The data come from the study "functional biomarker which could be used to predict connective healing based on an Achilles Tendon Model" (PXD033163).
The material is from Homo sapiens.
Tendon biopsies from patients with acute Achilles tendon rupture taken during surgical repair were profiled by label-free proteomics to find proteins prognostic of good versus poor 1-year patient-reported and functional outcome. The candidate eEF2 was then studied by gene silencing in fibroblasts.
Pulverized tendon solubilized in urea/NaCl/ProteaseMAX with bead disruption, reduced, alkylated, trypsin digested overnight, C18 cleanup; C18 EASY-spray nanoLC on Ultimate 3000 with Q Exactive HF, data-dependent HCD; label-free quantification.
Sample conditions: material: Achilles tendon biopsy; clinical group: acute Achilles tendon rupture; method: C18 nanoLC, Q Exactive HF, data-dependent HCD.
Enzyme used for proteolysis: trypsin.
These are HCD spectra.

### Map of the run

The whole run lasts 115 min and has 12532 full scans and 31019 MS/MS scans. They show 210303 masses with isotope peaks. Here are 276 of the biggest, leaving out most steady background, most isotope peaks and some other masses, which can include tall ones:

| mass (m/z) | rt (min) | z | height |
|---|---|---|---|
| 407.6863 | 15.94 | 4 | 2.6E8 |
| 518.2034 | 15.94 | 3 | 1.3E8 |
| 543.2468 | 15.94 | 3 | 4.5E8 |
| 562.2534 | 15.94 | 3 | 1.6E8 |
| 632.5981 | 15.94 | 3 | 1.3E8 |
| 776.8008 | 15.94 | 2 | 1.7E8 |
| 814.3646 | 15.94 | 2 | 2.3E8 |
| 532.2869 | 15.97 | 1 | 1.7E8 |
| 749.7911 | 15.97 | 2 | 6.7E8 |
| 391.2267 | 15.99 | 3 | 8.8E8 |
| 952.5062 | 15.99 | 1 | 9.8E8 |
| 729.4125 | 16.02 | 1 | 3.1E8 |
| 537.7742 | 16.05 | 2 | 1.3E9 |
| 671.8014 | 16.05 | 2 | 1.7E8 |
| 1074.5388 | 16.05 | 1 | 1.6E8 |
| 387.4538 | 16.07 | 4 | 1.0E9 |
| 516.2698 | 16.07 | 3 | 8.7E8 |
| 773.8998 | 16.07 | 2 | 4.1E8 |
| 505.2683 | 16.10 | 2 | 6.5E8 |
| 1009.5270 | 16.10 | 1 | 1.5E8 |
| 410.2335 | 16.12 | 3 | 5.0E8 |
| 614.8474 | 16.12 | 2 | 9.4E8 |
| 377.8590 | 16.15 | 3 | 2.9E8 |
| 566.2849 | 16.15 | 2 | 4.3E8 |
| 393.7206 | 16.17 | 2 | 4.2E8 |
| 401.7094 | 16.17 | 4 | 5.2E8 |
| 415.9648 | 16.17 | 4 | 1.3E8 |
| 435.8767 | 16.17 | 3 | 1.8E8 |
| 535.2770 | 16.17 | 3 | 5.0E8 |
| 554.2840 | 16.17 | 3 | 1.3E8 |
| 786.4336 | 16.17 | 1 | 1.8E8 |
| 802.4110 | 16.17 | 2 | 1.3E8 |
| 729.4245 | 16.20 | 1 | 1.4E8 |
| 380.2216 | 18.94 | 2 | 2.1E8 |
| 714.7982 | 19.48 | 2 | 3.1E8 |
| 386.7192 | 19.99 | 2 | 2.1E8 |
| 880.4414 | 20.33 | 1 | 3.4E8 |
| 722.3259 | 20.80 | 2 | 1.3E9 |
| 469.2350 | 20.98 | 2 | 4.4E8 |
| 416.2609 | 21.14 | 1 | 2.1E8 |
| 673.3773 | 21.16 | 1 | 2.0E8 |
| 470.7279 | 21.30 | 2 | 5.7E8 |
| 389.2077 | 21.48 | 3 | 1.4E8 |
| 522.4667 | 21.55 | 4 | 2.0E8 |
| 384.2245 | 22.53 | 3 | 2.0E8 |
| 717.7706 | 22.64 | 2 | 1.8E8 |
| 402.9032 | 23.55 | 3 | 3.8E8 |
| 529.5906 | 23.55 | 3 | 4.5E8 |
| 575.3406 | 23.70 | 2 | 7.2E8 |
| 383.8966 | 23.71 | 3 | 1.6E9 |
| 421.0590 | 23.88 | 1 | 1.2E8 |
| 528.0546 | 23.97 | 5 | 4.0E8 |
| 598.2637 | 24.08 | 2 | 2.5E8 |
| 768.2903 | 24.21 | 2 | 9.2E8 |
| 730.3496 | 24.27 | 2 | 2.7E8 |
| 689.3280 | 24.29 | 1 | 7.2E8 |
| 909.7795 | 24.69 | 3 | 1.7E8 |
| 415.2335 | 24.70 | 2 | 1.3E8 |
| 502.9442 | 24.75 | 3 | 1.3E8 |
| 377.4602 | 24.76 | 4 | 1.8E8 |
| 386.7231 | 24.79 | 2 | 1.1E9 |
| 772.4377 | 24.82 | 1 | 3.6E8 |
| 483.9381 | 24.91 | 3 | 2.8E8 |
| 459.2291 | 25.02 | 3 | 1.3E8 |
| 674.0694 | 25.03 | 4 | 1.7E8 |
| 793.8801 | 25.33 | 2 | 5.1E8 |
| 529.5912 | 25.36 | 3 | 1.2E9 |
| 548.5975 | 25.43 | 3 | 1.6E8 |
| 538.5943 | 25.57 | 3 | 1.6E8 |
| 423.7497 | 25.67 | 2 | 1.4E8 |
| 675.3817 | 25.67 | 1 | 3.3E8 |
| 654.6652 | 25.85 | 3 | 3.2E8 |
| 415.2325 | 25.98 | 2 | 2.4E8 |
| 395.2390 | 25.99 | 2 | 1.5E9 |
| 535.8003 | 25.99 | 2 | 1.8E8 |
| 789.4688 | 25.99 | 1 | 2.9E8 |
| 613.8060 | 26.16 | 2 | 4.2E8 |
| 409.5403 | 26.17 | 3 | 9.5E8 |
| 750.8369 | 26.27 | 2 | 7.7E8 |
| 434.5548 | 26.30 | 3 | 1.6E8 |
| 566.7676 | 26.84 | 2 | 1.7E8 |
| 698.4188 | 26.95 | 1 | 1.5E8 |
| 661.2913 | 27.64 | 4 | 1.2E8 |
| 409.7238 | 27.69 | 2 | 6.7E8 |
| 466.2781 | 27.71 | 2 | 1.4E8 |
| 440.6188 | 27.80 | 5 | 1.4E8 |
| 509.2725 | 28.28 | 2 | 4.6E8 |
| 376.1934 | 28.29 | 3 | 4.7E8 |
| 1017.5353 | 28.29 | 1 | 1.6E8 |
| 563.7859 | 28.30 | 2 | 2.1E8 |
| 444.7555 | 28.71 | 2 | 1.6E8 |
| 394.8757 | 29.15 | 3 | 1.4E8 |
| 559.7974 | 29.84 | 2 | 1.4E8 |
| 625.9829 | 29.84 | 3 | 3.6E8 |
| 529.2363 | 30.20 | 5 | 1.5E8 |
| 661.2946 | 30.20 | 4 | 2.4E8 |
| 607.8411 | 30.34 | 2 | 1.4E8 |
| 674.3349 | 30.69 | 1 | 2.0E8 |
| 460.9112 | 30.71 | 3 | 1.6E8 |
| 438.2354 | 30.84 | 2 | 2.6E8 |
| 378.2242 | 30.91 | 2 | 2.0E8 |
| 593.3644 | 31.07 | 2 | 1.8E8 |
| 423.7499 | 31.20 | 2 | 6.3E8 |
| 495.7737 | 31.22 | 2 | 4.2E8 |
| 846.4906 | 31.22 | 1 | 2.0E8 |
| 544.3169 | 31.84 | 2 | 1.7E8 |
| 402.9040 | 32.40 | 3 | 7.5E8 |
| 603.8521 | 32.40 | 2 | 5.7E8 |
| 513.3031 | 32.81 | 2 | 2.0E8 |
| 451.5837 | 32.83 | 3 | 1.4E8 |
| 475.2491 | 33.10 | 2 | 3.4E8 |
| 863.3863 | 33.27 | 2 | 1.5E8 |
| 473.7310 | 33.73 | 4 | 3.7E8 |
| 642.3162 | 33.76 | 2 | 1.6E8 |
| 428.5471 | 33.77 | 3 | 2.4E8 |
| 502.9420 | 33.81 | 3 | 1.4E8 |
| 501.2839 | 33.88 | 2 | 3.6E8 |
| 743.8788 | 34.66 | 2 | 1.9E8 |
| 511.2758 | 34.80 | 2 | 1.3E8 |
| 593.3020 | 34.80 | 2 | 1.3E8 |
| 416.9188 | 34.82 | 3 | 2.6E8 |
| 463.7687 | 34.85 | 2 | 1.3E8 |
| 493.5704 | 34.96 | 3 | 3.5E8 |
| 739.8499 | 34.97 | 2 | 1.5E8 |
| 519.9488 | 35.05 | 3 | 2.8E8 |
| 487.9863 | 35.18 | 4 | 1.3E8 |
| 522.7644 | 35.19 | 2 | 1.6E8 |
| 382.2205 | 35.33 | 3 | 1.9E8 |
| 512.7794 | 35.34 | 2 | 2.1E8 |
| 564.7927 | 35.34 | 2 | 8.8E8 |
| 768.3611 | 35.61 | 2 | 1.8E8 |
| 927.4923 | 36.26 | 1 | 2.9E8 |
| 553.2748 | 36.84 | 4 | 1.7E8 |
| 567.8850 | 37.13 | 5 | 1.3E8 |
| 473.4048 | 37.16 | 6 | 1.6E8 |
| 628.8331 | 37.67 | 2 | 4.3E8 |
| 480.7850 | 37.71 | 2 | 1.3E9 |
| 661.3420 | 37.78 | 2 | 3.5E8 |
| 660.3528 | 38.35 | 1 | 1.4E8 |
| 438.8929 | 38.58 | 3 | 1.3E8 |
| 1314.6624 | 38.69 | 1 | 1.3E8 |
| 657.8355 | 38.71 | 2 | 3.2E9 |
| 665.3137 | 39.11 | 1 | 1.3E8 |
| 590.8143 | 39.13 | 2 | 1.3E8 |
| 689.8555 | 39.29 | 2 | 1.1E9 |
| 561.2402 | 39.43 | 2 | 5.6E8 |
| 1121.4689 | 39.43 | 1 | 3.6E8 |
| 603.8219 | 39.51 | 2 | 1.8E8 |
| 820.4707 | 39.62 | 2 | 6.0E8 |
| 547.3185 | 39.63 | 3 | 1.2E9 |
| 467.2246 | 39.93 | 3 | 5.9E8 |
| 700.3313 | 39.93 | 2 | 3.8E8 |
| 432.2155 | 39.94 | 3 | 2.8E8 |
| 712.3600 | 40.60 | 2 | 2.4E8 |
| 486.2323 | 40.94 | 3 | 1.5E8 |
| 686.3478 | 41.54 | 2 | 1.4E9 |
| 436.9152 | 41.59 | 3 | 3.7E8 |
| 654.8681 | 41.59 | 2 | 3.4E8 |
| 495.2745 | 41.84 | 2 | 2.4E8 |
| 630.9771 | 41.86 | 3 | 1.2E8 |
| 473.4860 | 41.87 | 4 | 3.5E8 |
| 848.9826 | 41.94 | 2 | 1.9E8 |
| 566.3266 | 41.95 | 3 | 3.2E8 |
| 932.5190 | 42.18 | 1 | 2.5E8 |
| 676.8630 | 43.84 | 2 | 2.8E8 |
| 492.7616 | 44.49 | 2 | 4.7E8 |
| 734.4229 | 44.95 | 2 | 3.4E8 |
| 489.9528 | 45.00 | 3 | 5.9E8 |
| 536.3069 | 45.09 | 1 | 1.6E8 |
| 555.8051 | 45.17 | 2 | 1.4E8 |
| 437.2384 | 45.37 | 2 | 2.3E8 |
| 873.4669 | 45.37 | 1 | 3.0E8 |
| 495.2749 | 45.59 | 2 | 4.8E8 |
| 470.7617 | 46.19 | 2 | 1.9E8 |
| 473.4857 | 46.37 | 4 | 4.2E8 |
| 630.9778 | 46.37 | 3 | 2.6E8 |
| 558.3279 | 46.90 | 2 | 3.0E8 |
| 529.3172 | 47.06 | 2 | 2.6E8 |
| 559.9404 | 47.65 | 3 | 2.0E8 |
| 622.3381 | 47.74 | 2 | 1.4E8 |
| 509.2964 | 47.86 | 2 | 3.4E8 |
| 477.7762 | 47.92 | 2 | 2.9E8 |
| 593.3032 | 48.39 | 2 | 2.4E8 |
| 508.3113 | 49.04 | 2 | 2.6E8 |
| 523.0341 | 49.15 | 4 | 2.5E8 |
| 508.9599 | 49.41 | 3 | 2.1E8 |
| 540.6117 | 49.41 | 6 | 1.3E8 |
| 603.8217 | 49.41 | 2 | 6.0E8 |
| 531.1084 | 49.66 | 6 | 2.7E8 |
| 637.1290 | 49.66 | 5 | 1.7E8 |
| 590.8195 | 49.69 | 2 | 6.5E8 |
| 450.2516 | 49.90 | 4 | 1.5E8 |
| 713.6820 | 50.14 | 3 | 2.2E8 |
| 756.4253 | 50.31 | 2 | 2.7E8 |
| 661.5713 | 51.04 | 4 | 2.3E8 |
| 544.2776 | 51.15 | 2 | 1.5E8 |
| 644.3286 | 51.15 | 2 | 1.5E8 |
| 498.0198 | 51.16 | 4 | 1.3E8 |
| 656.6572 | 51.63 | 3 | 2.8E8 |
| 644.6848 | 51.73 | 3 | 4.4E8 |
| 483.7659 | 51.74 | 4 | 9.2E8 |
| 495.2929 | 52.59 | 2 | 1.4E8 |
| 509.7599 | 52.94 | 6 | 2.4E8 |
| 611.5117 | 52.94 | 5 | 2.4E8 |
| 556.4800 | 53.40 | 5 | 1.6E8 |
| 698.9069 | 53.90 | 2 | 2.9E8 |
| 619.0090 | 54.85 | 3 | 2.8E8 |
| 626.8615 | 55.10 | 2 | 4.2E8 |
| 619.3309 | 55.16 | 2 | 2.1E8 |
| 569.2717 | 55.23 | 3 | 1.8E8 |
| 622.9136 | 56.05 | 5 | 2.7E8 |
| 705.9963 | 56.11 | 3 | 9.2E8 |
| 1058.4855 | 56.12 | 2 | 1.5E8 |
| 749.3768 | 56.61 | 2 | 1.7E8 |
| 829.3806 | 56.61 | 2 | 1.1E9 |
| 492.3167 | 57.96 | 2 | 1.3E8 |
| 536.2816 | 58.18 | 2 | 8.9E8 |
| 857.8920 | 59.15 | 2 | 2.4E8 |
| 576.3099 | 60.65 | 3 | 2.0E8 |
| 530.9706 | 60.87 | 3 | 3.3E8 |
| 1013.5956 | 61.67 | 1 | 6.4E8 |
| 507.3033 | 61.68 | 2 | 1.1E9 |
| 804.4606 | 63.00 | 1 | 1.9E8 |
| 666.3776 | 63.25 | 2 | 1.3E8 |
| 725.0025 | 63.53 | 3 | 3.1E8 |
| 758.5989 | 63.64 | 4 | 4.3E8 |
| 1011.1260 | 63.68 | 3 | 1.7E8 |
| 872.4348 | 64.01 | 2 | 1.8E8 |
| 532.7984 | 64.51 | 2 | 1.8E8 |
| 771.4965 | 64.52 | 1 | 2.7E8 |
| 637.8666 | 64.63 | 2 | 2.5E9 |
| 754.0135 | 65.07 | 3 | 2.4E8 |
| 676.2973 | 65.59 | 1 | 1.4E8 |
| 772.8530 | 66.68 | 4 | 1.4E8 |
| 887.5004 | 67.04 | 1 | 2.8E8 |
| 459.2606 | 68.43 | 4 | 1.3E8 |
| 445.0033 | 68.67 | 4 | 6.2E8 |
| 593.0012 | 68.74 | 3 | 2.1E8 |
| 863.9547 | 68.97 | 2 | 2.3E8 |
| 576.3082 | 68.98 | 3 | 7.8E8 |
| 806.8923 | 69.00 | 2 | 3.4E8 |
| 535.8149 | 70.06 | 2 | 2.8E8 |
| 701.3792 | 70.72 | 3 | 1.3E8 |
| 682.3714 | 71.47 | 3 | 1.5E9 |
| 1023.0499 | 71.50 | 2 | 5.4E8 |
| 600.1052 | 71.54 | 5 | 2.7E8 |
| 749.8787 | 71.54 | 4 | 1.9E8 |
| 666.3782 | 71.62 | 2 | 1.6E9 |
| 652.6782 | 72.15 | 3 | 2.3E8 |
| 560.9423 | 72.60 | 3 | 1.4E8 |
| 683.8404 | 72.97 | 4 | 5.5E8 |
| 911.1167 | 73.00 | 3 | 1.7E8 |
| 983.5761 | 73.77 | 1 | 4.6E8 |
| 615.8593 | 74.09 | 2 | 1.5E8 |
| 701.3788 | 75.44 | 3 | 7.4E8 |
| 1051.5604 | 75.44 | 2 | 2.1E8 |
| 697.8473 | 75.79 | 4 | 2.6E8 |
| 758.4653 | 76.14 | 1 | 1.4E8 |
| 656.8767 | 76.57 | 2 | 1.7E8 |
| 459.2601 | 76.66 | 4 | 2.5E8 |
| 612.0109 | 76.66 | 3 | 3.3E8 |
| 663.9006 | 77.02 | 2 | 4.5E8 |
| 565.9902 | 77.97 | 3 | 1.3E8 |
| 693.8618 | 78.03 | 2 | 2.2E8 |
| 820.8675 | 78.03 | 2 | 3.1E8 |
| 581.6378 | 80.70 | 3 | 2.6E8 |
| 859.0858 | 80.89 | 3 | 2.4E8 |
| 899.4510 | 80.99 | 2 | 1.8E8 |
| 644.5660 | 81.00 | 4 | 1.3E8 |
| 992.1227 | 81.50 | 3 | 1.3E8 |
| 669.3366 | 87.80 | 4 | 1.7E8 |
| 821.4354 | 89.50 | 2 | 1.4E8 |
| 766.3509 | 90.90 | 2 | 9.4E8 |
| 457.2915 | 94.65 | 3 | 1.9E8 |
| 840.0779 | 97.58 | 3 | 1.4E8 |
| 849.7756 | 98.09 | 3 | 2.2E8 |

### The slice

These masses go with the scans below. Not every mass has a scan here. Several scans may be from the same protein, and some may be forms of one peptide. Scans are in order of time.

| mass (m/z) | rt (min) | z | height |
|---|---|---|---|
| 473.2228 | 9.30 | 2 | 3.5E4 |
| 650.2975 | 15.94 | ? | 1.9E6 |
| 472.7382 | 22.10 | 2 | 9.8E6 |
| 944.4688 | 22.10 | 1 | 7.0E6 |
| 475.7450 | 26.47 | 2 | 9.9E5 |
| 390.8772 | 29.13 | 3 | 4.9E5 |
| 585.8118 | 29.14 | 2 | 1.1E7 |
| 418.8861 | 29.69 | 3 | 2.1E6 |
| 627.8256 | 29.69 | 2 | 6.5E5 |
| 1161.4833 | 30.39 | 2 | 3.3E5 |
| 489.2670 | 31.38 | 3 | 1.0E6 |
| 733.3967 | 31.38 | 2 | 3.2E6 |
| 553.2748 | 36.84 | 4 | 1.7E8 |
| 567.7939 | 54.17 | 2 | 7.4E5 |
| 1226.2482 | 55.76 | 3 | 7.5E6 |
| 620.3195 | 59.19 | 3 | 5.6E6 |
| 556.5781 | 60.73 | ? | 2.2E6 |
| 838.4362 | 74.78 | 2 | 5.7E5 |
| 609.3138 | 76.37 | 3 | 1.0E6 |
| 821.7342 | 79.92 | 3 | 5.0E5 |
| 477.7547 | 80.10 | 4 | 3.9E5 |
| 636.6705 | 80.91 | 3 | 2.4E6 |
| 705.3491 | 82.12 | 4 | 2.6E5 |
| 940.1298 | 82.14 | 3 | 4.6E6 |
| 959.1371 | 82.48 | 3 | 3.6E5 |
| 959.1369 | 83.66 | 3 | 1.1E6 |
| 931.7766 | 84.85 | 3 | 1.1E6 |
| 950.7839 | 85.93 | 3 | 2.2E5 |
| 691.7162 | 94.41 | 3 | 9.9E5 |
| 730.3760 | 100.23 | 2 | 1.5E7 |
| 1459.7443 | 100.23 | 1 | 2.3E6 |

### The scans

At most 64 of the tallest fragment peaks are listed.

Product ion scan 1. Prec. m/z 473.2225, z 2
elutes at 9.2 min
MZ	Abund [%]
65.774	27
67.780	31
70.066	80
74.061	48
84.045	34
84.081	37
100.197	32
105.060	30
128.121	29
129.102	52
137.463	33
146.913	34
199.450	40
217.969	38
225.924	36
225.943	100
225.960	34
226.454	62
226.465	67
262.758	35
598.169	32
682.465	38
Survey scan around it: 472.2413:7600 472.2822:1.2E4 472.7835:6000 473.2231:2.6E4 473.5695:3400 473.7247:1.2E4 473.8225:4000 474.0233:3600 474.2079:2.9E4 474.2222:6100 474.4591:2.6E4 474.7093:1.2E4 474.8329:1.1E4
Best hit: KGHMC(cam)NAK [uncertain]
Protein: Gamma-tubulin complex component 3 (TUBGCP3, Q96CW5), if the peptide is right
Ions assigned: 84.081 [Imm-K-NH3]; 129.102 [y1-H2O]

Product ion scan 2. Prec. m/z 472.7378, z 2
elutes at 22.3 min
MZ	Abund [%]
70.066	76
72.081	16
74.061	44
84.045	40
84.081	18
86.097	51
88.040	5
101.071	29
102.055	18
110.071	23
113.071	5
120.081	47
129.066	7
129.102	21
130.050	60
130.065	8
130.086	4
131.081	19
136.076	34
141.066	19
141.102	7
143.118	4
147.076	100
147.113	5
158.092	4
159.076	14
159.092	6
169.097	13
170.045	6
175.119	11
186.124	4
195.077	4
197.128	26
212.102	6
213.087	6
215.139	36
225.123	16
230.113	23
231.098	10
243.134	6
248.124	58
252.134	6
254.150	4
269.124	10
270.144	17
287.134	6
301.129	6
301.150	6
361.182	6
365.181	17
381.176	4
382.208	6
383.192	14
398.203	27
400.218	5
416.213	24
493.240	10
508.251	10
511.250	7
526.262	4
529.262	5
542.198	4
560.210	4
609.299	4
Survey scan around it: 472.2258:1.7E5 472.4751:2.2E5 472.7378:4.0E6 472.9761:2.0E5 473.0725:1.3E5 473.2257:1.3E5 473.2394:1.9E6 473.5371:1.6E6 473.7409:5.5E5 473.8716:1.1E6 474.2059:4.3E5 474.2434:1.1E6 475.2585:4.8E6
Best hit: ELGTQPATQ [secure]
Protein: Apolipoprotein A-II (APOA2, P02652)
Ions assigned: 70.066 [Imm-P]; 74.061 [Imm-T]; 84.045 [Imm-E-H2O]; 86.097 [Imm-L/I]; 101.071 [Imm-Q]; 102.055 [a1]; 129.066 [y1-H2O]; 130.050 [y1-NH3]; 131.081 [GT-CO internal]; 141.066 [GT-H2O internal]; 141.102 [PA-CO internal]; 147.076 [y1]; 159.076 [GT internal]; 169.097 [PA internal]; 215.139 [a2]; 225.123 [b2-H2O]; 230.113 [y2-H2O]; 231.098 [y2-NH3]; 243.134 [b2]; 248.124 [y2]; 252.134 [PAT-H2O internal]; 269.124 [GTQ-H2O internal]; 270.144 [PAT internal]; 287.134 [GTQ internal]; 301.150 [y3-H2O]; 383.192 [b4-H2O]; 398.203 [y4-H2O]; 400.218 [LGTQ internal]; 416.213 [y4]; 511.250 [b5-H2O]; 526.262 [y5-H2O]; 529.262 [b5]

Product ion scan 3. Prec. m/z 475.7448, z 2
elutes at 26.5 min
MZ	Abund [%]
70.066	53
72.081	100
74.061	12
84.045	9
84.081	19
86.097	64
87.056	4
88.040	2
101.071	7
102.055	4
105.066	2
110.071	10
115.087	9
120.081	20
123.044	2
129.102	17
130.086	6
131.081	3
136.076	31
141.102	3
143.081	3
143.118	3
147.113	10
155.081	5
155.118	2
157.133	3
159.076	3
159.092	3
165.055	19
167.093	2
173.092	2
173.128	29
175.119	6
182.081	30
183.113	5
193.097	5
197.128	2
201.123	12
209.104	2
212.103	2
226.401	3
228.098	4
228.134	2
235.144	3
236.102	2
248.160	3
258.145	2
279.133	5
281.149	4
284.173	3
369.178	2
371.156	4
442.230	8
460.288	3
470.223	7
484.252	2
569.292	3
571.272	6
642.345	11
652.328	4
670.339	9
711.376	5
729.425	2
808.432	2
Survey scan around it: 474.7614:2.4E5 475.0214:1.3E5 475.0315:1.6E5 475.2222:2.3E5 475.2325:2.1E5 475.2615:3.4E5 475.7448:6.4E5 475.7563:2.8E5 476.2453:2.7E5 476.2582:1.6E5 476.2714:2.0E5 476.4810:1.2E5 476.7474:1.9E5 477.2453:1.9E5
Best hit: IGGAIEEVY [uncertain]
Protein: Complement component C8 beta chain (C8B, P07358), if the peptide is right
Ions assigned: 72.081 [Imm-V]; 84.045 [Imm-E-H2O]; 86.097 [Imm-L/I]; 102.055 [Imm-E]; 136.076 [Imm-Y]; 143.118 [a2]; 182.081 [y1]; 228.134 [b3]; 281.149 [y2]; 642.345 [a7]; 670.339 [b7]

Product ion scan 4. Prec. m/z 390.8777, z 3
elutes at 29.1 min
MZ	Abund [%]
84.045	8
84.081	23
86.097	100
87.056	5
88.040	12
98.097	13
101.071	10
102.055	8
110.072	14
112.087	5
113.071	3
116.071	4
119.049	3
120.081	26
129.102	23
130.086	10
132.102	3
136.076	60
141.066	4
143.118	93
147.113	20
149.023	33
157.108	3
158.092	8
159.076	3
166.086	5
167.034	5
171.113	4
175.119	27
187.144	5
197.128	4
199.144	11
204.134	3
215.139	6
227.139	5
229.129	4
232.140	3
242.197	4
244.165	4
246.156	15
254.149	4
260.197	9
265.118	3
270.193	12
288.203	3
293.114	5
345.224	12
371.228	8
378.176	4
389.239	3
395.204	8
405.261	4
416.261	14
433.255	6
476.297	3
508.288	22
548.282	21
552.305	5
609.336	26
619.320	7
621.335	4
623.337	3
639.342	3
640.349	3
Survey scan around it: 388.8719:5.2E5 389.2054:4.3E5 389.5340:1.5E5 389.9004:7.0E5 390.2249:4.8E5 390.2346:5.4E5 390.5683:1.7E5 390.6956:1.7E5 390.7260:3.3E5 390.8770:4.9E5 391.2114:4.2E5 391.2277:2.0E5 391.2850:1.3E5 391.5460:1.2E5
Best hit: RLYDAYELK [secure]
Protein: Annexin A5 (ANXA5, P08758)
Ions assigned: 84.045 [Imm-E-H2O]; 84.081 [Imm-K-NH3]; 86.097 [Imm-L/I]; 88.040 [Imm-D]; 102.055 [Imm-E]; 112.087 [Imm-R-NH3]; 129.102 [y1-H2O]; 130.086 [y1-NH3]; 136.076 [Imm-Y]; 147.113 [y1]; 242.197 [a2]; 260.197 [y2]; 270.193 [b2]; 371.228 [y3-H2O]; 389.239 [y3]; 405.261 [a3]; 433.255 [b3]; 548.282 [b4]; 552.305 [y4]; 619.320 [b5]; 623.337 [y5]

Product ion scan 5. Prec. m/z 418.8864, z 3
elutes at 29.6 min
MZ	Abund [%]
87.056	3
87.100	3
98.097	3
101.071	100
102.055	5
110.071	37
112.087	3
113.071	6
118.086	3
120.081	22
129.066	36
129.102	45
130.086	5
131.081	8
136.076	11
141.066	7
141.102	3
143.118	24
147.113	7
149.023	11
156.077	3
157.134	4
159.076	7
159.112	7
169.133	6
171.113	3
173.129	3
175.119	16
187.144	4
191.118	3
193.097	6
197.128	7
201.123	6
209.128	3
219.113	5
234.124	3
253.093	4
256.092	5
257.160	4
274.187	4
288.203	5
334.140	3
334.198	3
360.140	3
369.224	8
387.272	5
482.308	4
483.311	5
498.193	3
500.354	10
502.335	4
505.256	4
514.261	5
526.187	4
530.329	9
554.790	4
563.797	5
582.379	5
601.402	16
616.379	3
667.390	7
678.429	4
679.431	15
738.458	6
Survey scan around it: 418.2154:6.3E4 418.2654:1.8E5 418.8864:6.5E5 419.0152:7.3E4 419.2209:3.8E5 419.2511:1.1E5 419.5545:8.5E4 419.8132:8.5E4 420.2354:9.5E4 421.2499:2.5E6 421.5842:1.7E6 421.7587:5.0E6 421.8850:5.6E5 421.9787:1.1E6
Best hit: GAGTDDHTLIRV [secure]
Protein: Annexin A5 (ANXA5, P08758)
Ions assigned: 101.071 [a2]; 110.071 [Imm-H]; 112.087 [Imm-R-NH3]; 118.086 [y1]; 129.066 [b2]; 257.160 [y2-NH3]; 274.187 [y2]; 387.272 [y3]; 500.354 [y4]; 554.790 [y10-H2O++]; 563.797 [y10++]; 601.402 [y5]; 738.458 [y6]

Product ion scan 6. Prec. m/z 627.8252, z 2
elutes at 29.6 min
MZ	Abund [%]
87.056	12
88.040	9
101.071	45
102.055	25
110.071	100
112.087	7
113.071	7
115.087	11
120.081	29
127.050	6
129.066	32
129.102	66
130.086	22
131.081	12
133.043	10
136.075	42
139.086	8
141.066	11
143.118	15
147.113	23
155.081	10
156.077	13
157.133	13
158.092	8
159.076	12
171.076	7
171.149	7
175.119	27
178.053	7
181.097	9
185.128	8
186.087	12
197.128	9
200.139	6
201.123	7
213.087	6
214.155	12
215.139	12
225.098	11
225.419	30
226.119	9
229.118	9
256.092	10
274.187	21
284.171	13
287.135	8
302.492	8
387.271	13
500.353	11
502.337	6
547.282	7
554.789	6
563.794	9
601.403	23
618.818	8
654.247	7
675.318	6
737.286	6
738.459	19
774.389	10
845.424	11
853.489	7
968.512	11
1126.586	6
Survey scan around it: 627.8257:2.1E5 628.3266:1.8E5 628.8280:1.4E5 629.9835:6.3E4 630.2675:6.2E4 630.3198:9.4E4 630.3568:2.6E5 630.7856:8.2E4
Same neutral mass as scan 5, at another charge and at about the same time. The peaks in common include that scan's b2, y2, y3, y4, y5, y6 and y10++.
Best hit: GAGTDDHTLIRV [secure]
Protein: Annexin A5 (ANXA5, P08758)
Ions assigned: 88.040 [Imm-D]; 101.071 [a2]; 110.071 [Imm-H]; 112.087 [Imm-R-NH3]; 129.066 [b2]; 158.092 [a3]; 186.087 [b3]; 274.187 [y2]; 287.135 [b4]; 387.271 [y3]; 500.353 [y4]; 554.789 [y10-H2O++]; 563.794 [y10++]; 601.403 [y5]; 618.818 [p-H2O++]; 654.247 [b7]; 737.286 [b8-H2O]; 738.459 [y6]; 853.489 [y7]; 968.512 [y8]; 1126.586 [y10]

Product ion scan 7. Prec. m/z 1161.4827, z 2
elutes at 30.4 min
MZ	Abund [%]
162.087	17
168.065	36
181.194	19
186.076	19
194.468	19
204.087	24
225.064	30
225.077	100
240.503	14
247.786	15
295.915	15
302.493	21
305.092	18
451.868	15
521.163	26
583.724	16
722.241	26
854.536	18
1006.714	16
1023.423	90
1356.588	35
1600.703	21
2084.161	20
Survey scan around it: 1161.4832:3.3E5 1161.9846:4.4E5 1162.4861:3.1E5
Best hit: (cam)-SC(cam)ESNSPFPVHPGTAEC(cam)C(cam)TK [uncertain]
Protein: Vitamin D-binding protein (GC, P02774), if the peptide is right
Ions assigned: 305.092 [b2]; 521.163 [b4]; 722.241 [b6]; 1023.423 [y9]; 1356.588 [y12]; 1600.703 [y14]

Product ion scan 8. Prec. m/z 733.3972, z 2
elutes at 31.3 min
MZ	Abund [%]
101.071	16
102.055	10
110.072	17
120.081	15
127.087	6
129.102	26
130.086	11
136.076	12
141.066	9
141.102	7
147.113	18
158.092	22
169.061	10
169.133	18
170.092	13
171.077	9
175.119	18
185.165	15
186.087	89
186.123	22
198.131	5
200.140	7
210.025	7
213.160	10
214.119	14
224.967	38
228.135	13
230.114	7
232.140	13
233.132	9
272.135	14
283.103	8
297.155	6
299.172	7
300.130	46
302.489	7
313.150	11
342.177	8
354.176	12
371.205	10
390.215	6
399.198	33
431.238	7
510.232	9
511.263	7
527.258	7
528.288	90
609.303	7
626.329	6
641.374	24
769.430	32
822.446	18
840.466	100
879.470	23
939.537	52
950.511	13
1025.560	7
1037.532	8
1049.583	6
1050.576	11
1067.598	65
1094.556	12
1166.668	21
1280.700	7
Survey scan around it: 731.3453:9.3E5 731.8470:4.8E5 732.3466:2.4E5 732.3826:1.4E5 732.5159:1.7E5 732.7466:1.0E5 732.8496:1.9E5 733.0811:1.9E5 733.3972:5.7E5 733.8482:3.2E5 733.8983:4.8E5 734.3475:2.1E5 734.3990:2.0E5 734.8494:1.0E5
Best hit: NANVQVAQLPAQGR [secure]
Protein: Neutrophil elastase (ELANE, P08246)
Ions assigned: 101.071 [Imm-Q]; 158.092 [a2]; 169.061 [b2-NH3]; 175.119 [y1]; 186.087 [b2]; 186.123 [NV-CO internal]; 200.140 [VQ-CO internal]; 214.119 [NV internal]; 228.135 [VQ internal]; 232.140 [y2]; 272.135 [a3]; 283.103 [b3-NH3]; 297.155 [PAQ internal]; 299.172 [QVA internal]; 300.130 [b3]; 342.177 [NVQ internal]; 354.176 [PAQG internal]; 371.205 [a4]; 399.198 [b4]; 431.238 [y4]; 510.232 [b5-NH3]; 511.263 [y5-NH3]; 527.258 [b5]; 528.288 [y5]; 609.303 [b6-NH3]; 626.329 [b6]; 641.374 [y6]; 769.430 [y7]; 840.466 [y8]; 939.537 [y9]; 1050.576 [y10-NH3]; 1067.598 [y10]; 1166.668 [y11]; 1280.700 [y12]

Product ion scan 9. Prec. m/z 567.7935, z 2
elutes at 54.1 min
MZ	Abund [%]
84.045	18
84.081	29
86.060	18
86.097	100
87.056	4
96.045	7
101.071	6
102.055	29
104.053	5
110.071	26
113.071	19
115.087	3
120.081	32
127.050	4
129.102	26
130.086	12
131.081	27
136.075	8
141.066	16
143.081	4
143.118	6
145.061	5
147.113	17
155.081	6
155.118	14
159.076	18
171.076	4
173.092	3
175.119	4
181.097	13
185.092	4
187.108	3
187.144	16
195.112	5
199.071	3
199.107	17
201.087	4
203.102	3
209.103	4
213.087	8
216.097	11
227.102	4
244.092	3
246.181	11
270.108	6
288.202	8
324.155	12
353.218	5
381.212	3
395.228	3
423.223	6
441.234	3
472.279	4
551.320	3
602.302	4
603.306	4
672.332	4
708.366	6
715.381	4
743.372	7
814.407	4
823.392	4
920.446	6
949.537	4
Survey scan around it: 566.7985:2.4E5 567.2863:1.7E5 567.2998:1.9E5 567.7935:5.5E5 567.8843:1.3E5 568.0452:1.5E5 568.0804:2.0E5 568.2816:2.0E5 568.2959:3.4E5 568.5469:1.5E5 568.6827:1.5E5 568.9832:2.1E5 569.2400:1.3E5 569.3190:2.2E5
Best hit: TLPDFTGDLR [favoured]
Protein: Lipopolysaccharide-binding protein (LBP, P18428), if the peptide is right
Ions assigned: 86.097 [Imm-L/I]; 120.081 [Imm-F]; 175.119 [y1]; 187.144 [a2]; 288.202 [y2]; 708.366 [y6]; 823.392 [y7]; 920.446 [y8]

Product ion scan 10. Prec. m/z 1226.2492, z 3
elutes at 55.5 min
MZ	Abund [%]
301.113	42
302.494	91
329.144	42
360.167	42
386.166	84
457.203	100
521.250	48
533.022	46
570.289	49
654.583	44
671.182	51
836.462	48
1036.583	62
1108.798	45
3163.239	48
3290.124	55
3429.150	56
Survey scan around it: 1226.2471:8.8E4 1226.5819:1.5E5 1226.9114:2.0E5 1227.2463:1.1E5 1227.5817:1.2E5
Best hit: (cam)-VDNALQSGNSQESVTEQDSKDSTYSLSSTLTLSK [uncertain]
Protein: Immunoglobulin kappa light chain (P0DOX7) (or a close relative), if the peptide is right
Ions assigned: 301.113 [DNA internal]; 386.166 [b3]; 457.203 [b4]; 570.289 [b5]; 836.462 [y8]; 1036.583 [y10]

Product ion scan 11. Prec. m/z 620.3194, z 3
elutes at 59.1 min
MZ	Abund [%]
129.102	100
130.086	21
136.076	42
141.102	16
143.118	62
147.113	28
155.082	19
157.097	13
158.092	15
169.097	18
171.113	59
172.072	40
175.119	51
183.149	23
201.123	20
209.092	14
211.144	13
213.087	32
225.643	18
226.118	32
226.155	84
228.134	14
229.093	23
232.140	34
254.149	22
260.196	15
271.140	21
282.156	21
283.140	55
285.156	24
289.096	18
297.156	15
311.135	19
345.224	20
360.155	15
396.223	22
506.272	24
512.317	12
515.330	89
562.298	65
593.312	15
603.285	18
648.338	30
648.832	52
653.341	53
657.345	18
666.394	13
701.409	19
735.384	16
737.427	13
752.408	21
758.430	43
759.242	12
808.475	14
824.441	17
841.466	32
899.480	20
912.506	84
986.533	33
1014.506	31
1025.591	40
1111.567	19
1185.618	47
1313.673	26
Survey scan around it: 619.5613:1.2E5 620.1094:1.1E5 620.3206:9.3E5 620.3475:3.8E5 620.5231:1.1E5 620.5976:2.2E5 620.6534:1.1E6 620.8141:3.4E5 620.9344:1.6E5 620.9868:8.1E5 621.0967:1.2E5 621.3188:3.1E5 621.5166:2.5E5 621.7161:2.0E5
Best hit: (cam)-LGNGVQC(cam)LAMGWGLLGR [uncertain]; alternatively LGNGVQC(cam)LAM(cam)GWGLLGR [outside chance]
Protein: Neutrophil elastase (ELANE, P08246), if the peptide is right
Ions assigned under the best match: 143.118 [a1]; 158.092 [y1-NH3]; 171.113 [b1]; 175.119 [y1]; 228.134 [b2]; 229.093 [GNG internal]; 232.140 [y2]; 271.140 [NGV internal]; 285.156 [GVQ internal]; 345.224 [y3]; 515.330 [y5]; 701.409 [y6]; 758.430 [y7]

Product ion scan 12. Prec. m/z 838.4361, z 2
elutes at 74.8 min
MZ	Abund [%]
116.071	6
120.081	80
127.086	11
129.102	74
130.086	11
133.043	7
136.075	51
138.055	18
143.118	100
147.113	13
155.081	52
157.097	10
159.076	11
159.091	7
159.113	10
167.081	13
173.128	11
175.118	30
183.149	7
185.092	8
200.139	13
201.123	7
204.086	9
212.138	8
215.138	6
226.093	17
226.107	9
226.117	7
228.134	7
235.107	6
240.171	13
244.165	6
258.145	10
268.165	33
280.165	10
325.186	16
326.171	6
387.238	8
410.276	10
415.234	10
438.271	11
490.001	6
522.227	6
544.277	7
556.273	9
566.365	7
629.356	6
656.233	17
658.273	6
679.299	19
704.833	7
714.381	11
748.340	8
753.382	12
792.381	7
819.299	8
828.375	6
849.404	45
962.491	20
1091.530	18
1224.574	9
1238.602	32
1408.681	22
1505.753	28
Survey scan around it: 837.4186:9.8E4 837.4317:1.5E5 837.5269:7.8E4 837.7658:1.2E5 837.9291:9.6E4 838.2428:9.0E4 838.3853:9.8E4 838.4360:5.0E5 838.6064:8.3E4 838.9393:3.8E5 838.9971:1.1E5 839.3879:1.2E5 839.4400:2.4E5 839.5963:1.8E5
Best hit: (cam)-IPGIFELGISSQSDR [favoured]
Protein: Complement component C8 beta chain (C8B, P07358), if the peptide is right
Ions assigned: 120.081 [Imm-F]; 127.086 [PG-CO internal]; 143.118 [a1]; 155.081 [PG internal]; 173.128 [IS-CO internal]; 175.118 [y1]; 201.123 [IS internal]; 240.171 [a2]; 258.145 [GIS internal]; 268.165 [b2]; 325.186 [b3]; 410.276 [a4]; 415.234 [PGIF internal]; 438.271 [b4]; 544.277 [PGIFE internal]; 679.299 [y6]; 714.381 [b6]; 753.382 [y14++]; 792.381 [y7]; 849.404 [y8]; 962.491 [y9]; 1091.530 [y10]; 1238.602 [y11]; 1505.753 [y14]

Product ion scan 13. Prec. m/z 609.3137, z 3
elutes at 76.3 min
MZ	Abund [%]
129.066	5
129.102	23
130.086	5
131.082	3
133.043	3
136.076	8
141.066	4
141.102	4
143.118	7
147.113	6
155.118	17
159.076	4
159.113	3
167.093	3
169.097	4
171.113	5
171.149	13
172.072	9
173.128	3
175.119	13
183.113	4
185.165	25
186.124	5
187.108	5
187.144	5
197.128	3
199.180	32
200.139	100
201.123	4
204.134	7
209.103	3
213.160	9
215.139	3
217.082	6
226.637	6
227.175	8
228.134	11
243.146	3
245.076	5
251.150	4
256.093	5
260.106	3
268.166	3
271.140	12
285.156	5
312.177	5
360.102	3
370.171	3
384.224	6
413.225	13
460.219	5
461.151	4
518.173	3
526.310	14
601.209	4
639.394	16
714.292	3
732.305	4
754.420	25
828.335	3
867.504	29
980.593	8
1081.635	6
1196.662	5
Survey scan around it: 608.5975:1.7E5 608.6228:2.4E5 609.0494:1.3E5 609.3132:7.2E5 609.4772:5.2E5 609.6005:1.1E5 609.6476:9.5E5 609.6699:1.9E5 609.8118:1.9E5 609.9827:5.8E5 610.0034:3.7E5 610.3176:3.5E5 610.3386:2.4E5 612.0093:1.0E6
Best hit: (cam)-GLGTDEDTIIDIITHR [favoured]
Protein: Annexin A6 (ANXA6, P08133), if the peptide is right
Ions assigned: 131.082 [GT-CO internal]; 141.066 [GT-H2O internal]; 143.118 [LG-CO internal]; 159.076 [GT internal]; 171.113 [LG internal]; 175.119 [y1]; 187.144 [TI-CO internal]; 197.128 [TI-H2O internal]; 199.180 [II-CO internal]; 200.139 [a2]; 215.139 [TI internal]; 217.082 [TD internal]; 227.175 [II internal]; 228.134 [b2]; 245.076 [DE internal]; 285.156 [b3]; 312.177 [y2]; 360.102 [DED internal]; 413.225 [y3]; 461.151 [TDED internal]; 526.310 [y4]; 639.394 [y5]; 754.420 [y6]; 828.335 [b8-H2O]; 867.504 [y7]; 980.593 [y8]; 1081.635 [y9]; 1196.662 [y10]

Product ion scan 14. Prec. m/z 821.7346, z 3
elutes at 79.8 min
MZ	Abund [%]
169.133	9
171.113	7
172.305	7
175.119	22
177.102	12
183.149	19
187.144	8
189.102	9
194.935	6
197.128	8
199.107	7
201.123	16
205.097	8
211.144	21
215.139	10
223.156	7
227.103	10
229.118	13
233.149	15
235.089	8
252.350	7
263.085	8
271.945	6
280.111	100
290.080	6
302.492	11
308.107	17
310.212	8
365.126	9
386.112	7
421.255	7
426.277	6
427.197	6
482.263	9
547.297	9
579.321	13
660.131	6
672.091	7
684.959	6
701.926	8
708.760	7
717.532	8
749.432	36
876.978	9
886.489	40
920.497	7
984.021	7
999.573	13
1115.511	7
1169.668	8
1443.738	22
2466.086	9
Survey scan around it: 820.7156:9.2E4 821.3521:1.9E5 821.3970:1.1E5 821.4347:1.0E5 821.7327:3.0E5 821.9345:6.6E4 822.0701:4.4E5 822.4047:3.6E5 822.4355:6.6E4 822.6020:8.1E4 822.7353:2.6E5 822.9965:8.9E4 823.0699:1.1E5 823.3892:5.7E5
Best hit: C(cam)FGDSGSPLVC(cam)NGLIHGIASFVR [secure]
Protein: Neutrophil elastase (ELANE, P08246)
Ions assigned: 171.113 [GL internal]; 175.119 [y1]; 177.102 [FG-CO internal]; 183.149 [PL-CO internal]; 205.097 [FG internal]; 211.144 [PL internal]; 280.111 [a2]; 308.107 [b2]; 310.212 [PLV internal]; 365.126 [b3]; 421.255 [y3]; 579.321 [y5]; 749.432 [y7]; 876.978 [y16++]; 886.489 [y8]; 920.497 [y17++]; 984.021 [y19-NH3++]; 999.573 [y9]; 1169.668 [y11]; 1443.738 [y13]

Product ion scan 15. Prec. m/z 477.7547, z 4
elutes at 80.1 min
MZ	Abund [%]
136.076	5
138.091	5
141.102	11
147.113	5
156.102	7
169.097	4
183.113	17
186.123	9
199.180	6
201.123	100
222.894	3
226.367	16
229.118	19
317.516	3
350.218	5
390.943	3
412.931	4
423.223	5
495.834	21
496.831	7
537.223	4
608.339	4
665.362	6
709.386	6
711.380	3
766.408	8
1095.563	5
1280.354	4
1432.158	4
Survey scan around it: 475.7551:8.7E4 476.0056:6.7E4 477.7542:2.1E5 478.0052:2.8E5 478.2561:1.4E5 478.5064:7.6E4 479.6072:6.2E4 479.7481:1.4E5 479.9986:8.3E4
Best hit: DLLDDLKSELTGK(cam)FEK [outside chance]
Protein: Annexin A5 (ANXA5, P08758), if the peptide is right
Ions assigned: 147.113 [y1]; 201.123 [a2]; 229.118 [b2]; 423.223 [y3]; 608.339 [y4]; 665.362 [y5]; 766.408 [y6]; 1095.563 [y9]

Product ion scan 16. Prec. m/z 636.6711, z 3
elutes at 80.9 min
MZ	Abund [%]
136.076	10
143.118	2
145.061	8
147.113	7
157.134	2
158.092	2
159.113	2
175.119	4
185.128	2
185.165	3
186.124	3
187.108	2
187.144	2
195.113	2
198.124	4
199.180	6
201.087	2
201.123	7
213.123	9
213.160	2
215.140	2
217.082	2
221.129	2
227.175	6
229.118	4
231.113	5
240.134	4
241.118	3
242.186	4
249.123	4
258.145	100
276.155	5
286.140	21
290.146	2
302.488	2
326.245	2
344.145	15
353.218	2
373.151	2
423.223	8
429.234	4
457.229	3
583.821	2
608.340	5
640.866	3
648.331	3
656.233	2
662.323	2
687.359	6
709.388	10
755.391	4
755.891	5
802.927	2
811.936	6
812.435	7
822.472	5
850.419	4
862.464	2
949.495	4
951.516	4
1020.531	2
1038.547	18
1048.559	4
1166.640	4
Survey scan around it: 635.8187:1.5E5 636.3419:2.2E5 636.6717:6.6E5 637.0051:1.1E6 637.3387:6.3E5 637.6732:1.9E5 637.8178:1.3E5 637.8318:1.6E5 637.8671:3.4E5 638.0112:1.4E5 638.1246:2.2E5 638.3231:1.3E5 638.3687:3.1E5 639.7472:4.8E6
Best hit: (cam)-DLLDDLKSELTGKFEK [favoured]
Protein: Annexin A5 (ANXA5, P08758), if the peptide is right
Ions assigned: 145.061 [a1]; 147.113 [y1]; 186.124 [GK internal]; 187.144 [LT-CO internal]; 199.180 [LL-CO internal]; 201.123 [LD-CO internal]; 215.140 [LT internal]; 217.082 [SE internal]; 227.175 [LL internal]; 229.118 [LD internal]; 242.186 [LK internal]; 258.145 [a2]; 276.155 [y2]; 286.140 [b2]; 344.145 [LDD internal]; 423.223 [y3]; 457.229 [LLDD internal]; 583.821 [y10++]; 608.340 [y5]; 709.388 [y6]; 755.391 [y13++]; 755.891 [y13++ M+1]; 802.927 [y14-H2O++]; 811.936 [y14++]; 812.435 [y14++ M+1]; 822.472 [y7]; 951.516 [y8]; 1020.531 [y9-H2O]; 1038.547 [y9]; 1166.640 [y10]

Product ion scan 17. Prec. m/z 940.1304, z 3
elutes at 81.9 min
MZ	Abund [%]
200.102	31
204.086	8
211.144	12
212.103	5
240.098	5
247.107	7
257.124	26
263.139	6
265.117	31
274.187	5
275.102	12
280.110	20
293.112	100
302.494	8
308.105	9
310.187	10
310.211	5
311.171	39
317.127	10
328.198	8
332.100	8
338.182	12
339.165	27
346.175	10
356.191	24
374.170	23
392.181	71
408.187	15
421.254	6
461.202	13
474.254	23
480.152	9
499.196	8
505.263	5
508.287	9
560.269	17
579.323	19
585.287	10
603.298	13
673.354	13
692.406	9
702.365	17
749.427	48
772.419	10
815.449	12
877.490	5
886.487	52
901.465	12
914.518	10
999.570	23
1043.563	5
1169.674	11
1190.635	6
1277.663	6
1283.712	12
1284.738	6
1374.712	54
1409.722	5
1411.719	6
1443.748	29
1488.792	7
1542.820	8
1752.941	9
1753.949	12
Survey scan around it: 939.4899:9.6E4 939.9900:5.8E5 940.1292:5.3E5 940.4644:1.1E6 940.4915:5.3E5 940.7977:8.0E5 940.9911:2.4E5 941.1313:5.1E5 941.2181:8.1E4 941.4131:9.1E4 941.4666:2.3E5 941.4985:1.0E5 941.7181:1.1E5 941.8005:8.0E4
Against scan 14, the neutral mass is about 355.19 Da heavier. The peaks in common include scan 14's y3, y5, y7, y8, y9, y11 and y13.
Best hit: QAGVC(cam)FGDSGSPLVC(cam)NGLIHGIASFVR [secure]
Protein: Neutrophil elastase (ELANE, P08246)
Ions assigned: 200.102 [b2]; 240.098 [b3-NH3]; 257.124 [b3]; 274.187 [y2]; 310.211 [PLV internal]; 317.127 [GVC(cam) internal]; 328.198 [a4]; 332.100 [C(cam)NG internal]; 338.182 [b4-H2O]; 339.165 [b4-NH3]; 356.191 [b4]; 421.254 [y3]; 480.152 [C(cam)FGD internal]; 499.196 [b5-NH3]; 508.287 [y4]; 579.323 [y5]; 692.406 [y6]; 749.427 [y7]; 886.487 [y8]; 999.570 [y9]; 1169.674 [y11]; 1283.712 [y12]; 1443.748 [y13]; 1542.820 [y14]; 1752.941 [y16]; 1753.949 [y16 M+1]
Apparently also in the isolation window: EYVLPSFEVIVEPTEK (2+), giving 293.112 [b2]; 392.181 [b3]; 474.254 [y4]; 505.263 [b4]; 603.298 [y5]; 702.365 [y6]; 815.449 [y7]; 914.518 [y8]; 1043.563 [y9]; 1277.663 [y11]; 1374.712 [y12]

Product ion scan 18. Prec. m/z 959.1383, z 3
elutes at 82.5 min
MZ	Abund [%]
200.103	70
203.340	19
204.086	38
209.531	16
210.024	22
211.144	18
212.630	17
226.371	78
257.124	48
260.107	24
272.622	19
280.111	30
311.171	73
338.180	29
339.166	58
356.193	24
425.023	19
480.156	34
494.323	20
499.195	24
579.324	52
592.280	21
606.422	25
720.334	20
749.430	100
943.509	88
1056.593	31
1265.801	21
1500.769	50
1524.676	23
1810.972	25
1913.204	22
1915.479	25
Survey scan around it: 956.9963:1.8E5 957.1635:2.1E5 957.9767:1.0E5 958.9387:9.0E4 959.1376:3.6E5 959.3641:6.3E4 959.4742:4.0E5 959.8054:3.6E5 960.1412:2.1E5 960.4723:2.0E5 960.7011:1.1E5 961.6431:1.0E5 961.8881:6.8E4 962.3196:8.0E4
Best hit: QAGVC(cam)FGDSGSPLVC(cam)NGLIH(cam)GIASFVR [uncertain]
Protein: Neutrophil elastase (ELANE, P08246), if the peptide is right
Ions assigned: 200.103 [b2]; 211.144 [PL internal]; 257.124 [b3]; 260.107 [VC(cam) internal]; 338.180 [b4-H2O]; 339.166 [b4-NH3]; 356.193 [b4]; 480.156 [C(cam)FGD internal]; 499.195 [b5-NH3]; 579.324 [y5]; 749.430 [y7]; 943.509 [y8]; 1056.593 [y9]; 1500.769 [y13]

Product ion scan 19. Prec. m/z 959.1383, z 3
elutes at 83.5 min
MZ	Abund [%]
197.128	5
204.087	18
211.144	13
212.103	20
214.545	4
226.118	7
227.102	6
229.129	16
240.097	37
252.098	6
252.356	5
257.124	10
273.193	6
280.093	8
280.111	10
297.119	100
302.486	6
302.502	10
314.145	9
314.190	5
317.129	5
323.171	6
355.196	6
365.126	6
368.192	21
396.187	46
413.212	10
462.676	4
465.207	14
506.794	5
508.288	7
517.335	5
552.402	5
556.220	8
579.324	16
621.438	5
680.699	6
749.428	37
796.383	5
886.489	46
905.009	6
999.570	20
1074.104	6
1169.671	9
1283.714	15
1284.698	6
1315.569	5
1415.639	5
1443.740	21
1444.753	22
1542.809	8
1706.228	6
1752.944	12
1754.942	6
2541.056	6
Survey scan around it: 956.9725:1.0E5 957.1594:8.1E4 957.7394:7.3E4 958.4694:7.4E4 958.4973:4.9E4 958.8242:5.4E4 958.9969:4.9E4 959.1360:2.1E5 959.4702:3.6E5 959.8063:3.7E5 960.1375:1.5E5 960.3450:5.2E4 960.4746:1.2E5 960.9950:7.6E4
Best hit: (cam)-QAGVC(cam)FGDSGSPLVC(cam)NGLIHGIASFVR [outside chance]
Protein: Neutrophil elastase (ELANE, P08246), if the peptide is right
Ions assigned: 211.144 [PL internal]; 229.129 [a2]; 240.097 [b2-NH3]; 257.124 [b2]; 297.119 [b3-NH3]; 314.145 [b3]; 317.129 [GVC(cam) internal]; 355.196 [GSPL internal]; 365.126 [C(cam)FG internal]; 396.187 [b4-NH3]; 413.212 [b4]; 508.288 [y4]; 556.220 [b5-NH3]; 579.324 [y5]; 749.428 [y7]; 886.489 [y8]; 999.570 [y9]; 1169.671 [y11]; 1283.714 [y12]; 1315.569 [b13-H2O]; 1415.639 [b14-NH3]; 1443.740 [y13]; 1444.753 [y13 M+1]; 1542.809 [y14]; 1752.944 [y16]

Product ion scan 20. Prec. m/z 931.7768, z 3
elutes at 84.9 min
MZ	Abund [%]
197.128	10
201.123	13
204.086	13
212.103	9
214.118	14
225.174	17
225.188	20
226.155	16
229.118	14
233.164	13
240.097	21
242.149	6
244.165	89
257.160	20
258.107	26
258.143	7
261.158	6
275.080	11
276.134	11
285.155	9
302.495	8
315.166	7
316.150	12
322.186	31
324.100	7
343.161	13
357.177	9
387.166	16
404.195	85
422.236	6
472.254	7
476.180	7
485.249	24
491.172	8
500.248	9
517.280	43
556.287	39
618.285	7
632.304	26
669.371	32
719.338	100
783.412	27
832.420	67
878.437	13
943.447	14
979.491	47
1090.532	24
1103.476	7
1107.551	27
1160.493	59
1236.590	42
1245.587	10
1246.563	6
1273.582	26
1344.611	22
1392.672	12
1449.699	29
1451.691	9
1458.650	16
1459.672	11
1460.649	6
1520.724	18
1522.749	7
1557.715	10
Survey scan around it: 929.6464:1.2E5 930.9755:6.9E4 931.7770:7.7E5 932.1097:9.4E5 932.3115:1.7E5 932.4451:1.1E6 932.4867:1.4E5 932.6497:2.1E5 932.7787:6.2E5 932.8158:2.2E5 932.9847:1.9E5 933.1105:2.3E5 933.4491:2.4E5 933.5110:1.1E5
Best hit: AIHYALNC(cam)C(cam)GLAGGVEQFISDIC(cam)PK [secure]
Protein: CD9 antigen (CD9, P21926)
Ions assigned: 201.123 [IS internal]; 214.118 [GGV internal]; 226.155 [y2-H2O]; 229.118 [VE internal]; 233.164 [FI-CO internal]; 240.097 [EQ-H2O internal]; 242.149 [GLA internal]; 244.165 [y2]; 258.107 [EQ internal]; 261.158 [FI internal]; 275.080 [NC(cam) internal]; 276.134 [QF internal]; 285.155 [AGGV internal]; 316.150 [ISD internal]; 322.186 [b3]; 343.161 [GGVE internal]; 357.177 [VEQ internal]; 387.166 [y3-NH3]; 404.195 [y3]; 476.180 [SDIC(cam) internal]; 485.249 [b4]; 491.172 [C(cam)C(cam)GL internal]; 500.248 [y4-NH3]; 517.280 [y4]; 556.287 [b5]; 632.304 [y5]; 669.371 [b6]; 719.338 [y6]; 783.412 [b7]; 832.420 [y7]; 943.447 [b8]; 979.491 [y8]; 1090.532 [y9-NH3]; 1103.476 [b9]; 1107.551 [y9]; 1160.493 [b10]; 1236.590 [y10]; 1245.587 [a11]; 1273.582 [b11]; 1344.611 [b12]; 1392.672 [y12]; 1449.699 [y13]; 1458.650 [b14]; 1520.724 [y14]; 1557.715 [b15]

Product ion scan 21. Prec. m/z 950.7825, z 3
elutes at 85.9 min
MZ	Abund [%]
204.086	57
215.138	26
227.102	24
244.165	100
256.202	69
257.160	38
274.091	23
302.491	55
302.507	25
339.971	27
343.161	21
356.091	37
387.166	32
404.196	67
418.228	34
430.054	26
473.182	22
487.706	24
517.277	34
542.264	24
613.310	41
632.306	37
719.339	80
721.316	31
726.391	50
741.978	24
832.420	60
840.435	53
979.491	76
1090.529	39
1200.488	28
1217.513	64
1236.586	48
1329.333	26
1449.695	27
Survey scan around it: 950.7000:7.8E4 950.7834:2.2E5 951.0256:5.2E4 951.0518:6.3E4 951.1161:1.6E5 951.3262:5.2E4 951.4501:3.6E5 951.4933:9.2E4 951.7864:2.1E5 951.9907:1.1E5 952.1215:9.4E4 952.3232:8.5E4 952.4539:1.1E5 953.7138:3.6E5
Best hit: (cam)-AIHYALNC(cam)C(cam)GLAGGVEQFISDIC(cam)PK [uncertain]; alternatively AIH(cam)YALNC(cam)C(cam)GLAGGVEQFISDIC(cam)PK [outside chance]
Protein: CD9 antigen (CD9, P21926), if the peptide is right
Ions assigned under the best match: 244.165 [y2]; 343.161 [GGVE internal]; 387.166 [y3-NH3]; 404.196 [y3]; 517.277 [y4]; 542.264 [b4]; 613.310 [b5]; 632.306 [y5]; 719.339 [y6]; 721.316 [b13-NH3++]; 726.391 [b6]; 832.420 [y7]; 840.435 [b7]; 979.491 [y8]; 1090.529 [y9-NH3]; 1200.488 [b10-NH3]; 1217.513 [b10]; 1236.586 [y10]; 1449.695 [y13]

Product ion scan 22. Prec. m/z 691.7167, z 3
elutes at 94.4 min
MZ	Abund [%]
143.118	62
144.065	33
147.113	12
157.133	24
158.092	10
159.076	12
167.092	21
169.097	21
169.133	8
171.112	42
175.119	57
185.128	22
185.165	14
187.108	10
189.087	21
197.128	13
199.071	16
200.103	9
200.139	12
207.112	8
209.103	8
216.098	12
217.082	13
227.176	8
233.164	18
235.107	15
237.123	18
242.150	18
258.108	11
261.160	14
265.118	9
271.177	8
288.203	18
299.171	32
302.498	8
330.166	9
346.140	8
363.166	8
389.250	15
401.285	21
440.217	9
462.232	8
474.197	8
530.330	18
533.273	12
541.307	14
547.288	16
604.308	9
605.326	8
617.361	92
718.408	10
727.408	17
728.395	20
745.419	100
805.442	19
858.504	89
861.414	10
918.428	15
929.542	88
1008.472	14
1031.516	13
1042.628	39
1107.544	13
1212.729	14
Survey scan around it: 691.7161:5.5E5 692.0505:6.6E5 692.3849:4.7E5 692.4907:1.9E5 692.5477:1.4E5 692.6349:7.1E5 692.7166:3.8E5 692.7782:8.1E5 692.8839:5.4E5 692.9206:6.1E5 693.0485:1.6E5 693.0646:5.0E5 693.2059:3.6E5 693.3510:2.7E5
Best hit: GLQYAAQEGLLALQSELLR [secure]
Protein: Lipopolysaccharide-binding protein (LBP, P18428)
Ions assigned: 143.118 [a2]; 157.133 [LA-CO internal]; 158.092 [y1-NH3]; 171.112 [b2]; 175.119 [y1]; 185.128 [LA internal]; 189.087 [SE-CO internal]; 199.071 [SE-H2O internal]; 200.103 [AQ internal]; 207.112 [YA-CO internal]; 216.098 [QS internal]; 217.082 [SE internal]; 227.176 [LL internal]; 235.107 [YA internal]; 242.150 [LQ internal]; 258.108 [QE internal]; 271.177 [a3]; 288.203 [y2]; 299.171 [b3]; 330.166 [SEL internal]; 363.166 [QYA internal]; 401.285 [y3]; 462.232 [b4]; 530.330 [y4]; 533.273 [b5]; 604.308 [b6]; 617.361 [y5]; 727.408 [y6-H2O]; 728.395 [y6-NH3]; 745.419 [y6]; 858.504 [y7]; 861.414 [b8]; 918.428 [b9]; 929.542 [y8]; 1031.516 [b10]; 1042.628 [y9]; 1212.729 [y11]

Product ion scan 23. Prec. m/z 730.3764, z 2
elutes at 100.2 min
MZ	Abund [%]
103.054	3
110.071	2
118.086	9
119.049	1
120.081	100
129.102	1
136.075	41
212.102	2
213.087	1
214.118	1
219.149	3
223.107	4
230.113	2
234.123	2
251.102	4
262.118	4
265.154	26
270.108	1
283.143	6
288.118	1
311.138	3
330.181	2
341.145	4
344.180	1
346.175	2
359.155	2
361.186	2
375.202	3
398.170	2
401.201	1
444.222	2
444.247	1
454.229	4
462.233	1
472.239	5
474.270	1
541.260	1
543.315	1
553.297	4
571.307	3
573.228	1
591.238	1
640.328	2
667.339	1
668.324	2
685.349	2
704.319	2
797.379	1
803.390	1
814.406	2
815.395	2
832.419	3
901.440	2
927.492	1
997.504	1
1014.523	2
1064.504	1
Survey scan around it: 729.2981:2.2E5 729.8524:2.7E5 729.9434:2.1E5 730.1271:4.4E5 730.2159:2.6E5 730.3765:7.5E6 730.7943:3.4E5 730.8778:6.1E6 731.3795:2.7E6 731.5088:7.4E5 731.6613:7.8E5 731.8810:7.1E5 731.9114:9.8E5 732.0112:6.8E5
Best hit: AGTELVNFLSYFV [secure]
Protein: Apolipoprotein A-II (APOA2, P02652)
Ions assigned: 118.086 [y1]; 120.081 [Imm-F]; 136.075 [Imm-Y]; 212.102 [b3-H2O]; 214.118 [VN internal]; 223.107 [SY-CO internal]; 230.113 [b3]; 234.123 [NF-CO internal]; 251.102 [SY internal]; 262.118 [NF internal]; 265.154 [y2]; 270.108 [GTE-H2O internal]; 283.143 [YF-CO internal]; 288.118 [GTE internal]; 311.138 [YF internal]; 341.145 [b4-H2O]; 344.180 [TEL internal]; 359.155 [b4]; 361.186 [VNF internal]; 375.202 [NFL internal]; 398.170 [SYF internal]; 401.201 [GTEL internal]; 444.247 [a5]; 454.229 [b5-H2O]; 462.233 [NFLS internal]; 472.239 [b5]; 474.270 [LVNF internal]; 543.315 [a6]; 553.297 [b6-H2O]; 571.307 [b6]; 667.339 [b7-H2O]; 668.324 [b7-NH3]; 685.349 [b7]; 814.406 [b8-H2O]; 815.395 [b8-NH3]; 832.419 [b8]; 927.492 [b9-H2O]; 1014.523 [b10-H2O]

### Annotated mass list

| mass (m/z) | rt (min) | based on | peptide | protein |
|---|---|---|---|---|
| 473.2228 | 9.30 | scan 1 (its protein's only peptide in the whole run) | KGHMC(cam)NAK (uncertain) | TUBGCP3, if the peptide is right (rests on one peptide) |
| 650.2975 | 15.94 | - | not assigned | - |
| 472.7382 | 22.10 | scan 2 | ELGTQPATQ | APOA2 |
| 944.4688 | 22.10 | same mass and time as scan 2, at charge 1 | ELGTQPATQ | APOA2 |
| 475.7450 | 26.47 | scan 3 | IGGAIEEVY (only a guess) | C8B, if the peptide is right |
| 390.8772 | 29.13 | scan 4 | RLYDAYELK | ANXA5 |
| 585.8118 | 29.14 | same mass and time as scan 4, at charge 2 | RLYDAYELK | ANXA5 |
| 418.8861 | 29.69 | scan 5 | GAGTDDHTLIRV | ANXA5 |
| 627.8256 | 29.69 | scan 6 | GAGTDDHTLIRV | ANXA5 |
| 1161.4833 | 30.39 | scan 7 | (cam)-SC(cam)ESNSPFPVHPGTAEC(cam)C(cam)TK (only a guess) | GC, if the peptide is right |
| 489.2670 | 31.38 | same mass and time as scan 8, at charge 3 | NANVQVAQLPAQGR | ELANE |
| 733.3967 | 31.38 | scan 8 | NANVQVAQLPAQGR | ELANE |
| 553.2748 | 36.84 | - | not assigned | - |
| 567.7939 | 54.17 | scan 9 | TLPDFTGDLR (uncertain) | LBP, if the peptide is right |
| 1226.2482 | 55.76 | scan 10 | (cam)-VDNALQSGNSQESVTEQDSKDSTYSLSSTLTLSK (only a guess) | Immunoglobulin kappa light chain (P0DOX7) (or a close relative), if the peptide is right |
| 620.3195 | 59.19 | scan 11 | (cam)-LGNGVQC(cam)LAMGWGLLGR (uncertain) | ELANE, if the peptide is right |
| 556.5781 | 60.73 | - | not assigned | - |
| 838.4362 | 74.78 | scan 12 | (cam)-IPGIFELGISSQSDR (uncertain) | C8B, if the peptide is right |
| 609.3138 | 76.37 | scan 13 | (cam)-GLGTDEDTIIDIITHR (uncertain) | ANXA6, if the peptide is right |
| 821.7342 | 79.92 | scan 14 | C(cam)FGDSGSPLVC(cam)NGLIHGIASFVR | ELANE |
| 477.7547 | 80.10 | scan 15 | DLLDDLKSELTGK(cam)FEK (only a guess) | ANXA5, if the peptide is right |
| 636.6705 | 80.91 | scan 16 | (cam)-DLLDDLKSELTGKFEK (uncertain) | ANXA5, if the peptide is right |
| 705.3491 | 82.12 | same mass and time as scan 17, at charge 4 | QAGVC(cam)FGDSGSPLVC(cam)NGLIHGIASFVR | ELANE |
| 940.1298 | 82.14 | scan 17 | QAGVC(cam)FGDSGSPLVC(cam)NGLIHGIASFVR | ELANE |
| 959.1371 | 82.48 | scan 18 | QAGVC(cam)FGDSGSPLVC(cam)NGLIH(cam)GIASFVR (only a guess) | ELANE, if the peptide is right |
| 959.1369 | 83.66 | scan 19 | (cam)-QAGVC(cam)FGDSGSPLVC(cam)NGLIHGIASFVR (only a guess) | ELANE, if the peptide is right |
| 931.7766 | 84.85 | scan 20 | AIHYALNC(cam)C(cam)GLAGGVEQFISDIC(cam)PK | CD9 |
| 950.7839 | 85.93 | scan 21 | (cam)-AIHYALNC(cam)C(cam)GLAGGVEQFISDIC(cam)PK (only a guess) | CD9, if the peptide is right |
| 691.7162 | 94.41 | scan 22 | GLQYAAQEGLLALQSELLR | LBP |
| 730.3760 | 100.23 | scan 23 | AGTELVNFLSYFV | APOA2 |
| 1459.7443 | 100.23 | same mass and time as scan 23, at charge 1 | AGTELVNFLSYFV | APOA2 |

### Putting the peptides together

- Scans 2 and 23: 2 peptides of Apolipoprotein A-II (APOA2, P02652). These scans cover residues 79-100 of its 100 residues.
- Scans 4, 5 and 6: 2 peptides of Annexin A5 (ANXA5, P08758). These scans cover residues 89-97 and 261-272 of its 320 residues. Scans 15 and 16 may belong here too.
- Scans 8, 14 and 17: 3 peptides of Neutrophil elastase (ELANE, P08246). These scans cover residues 130-143 and 194-220 of its 267 residues. Scans 11, 18 and 19 may belong here too.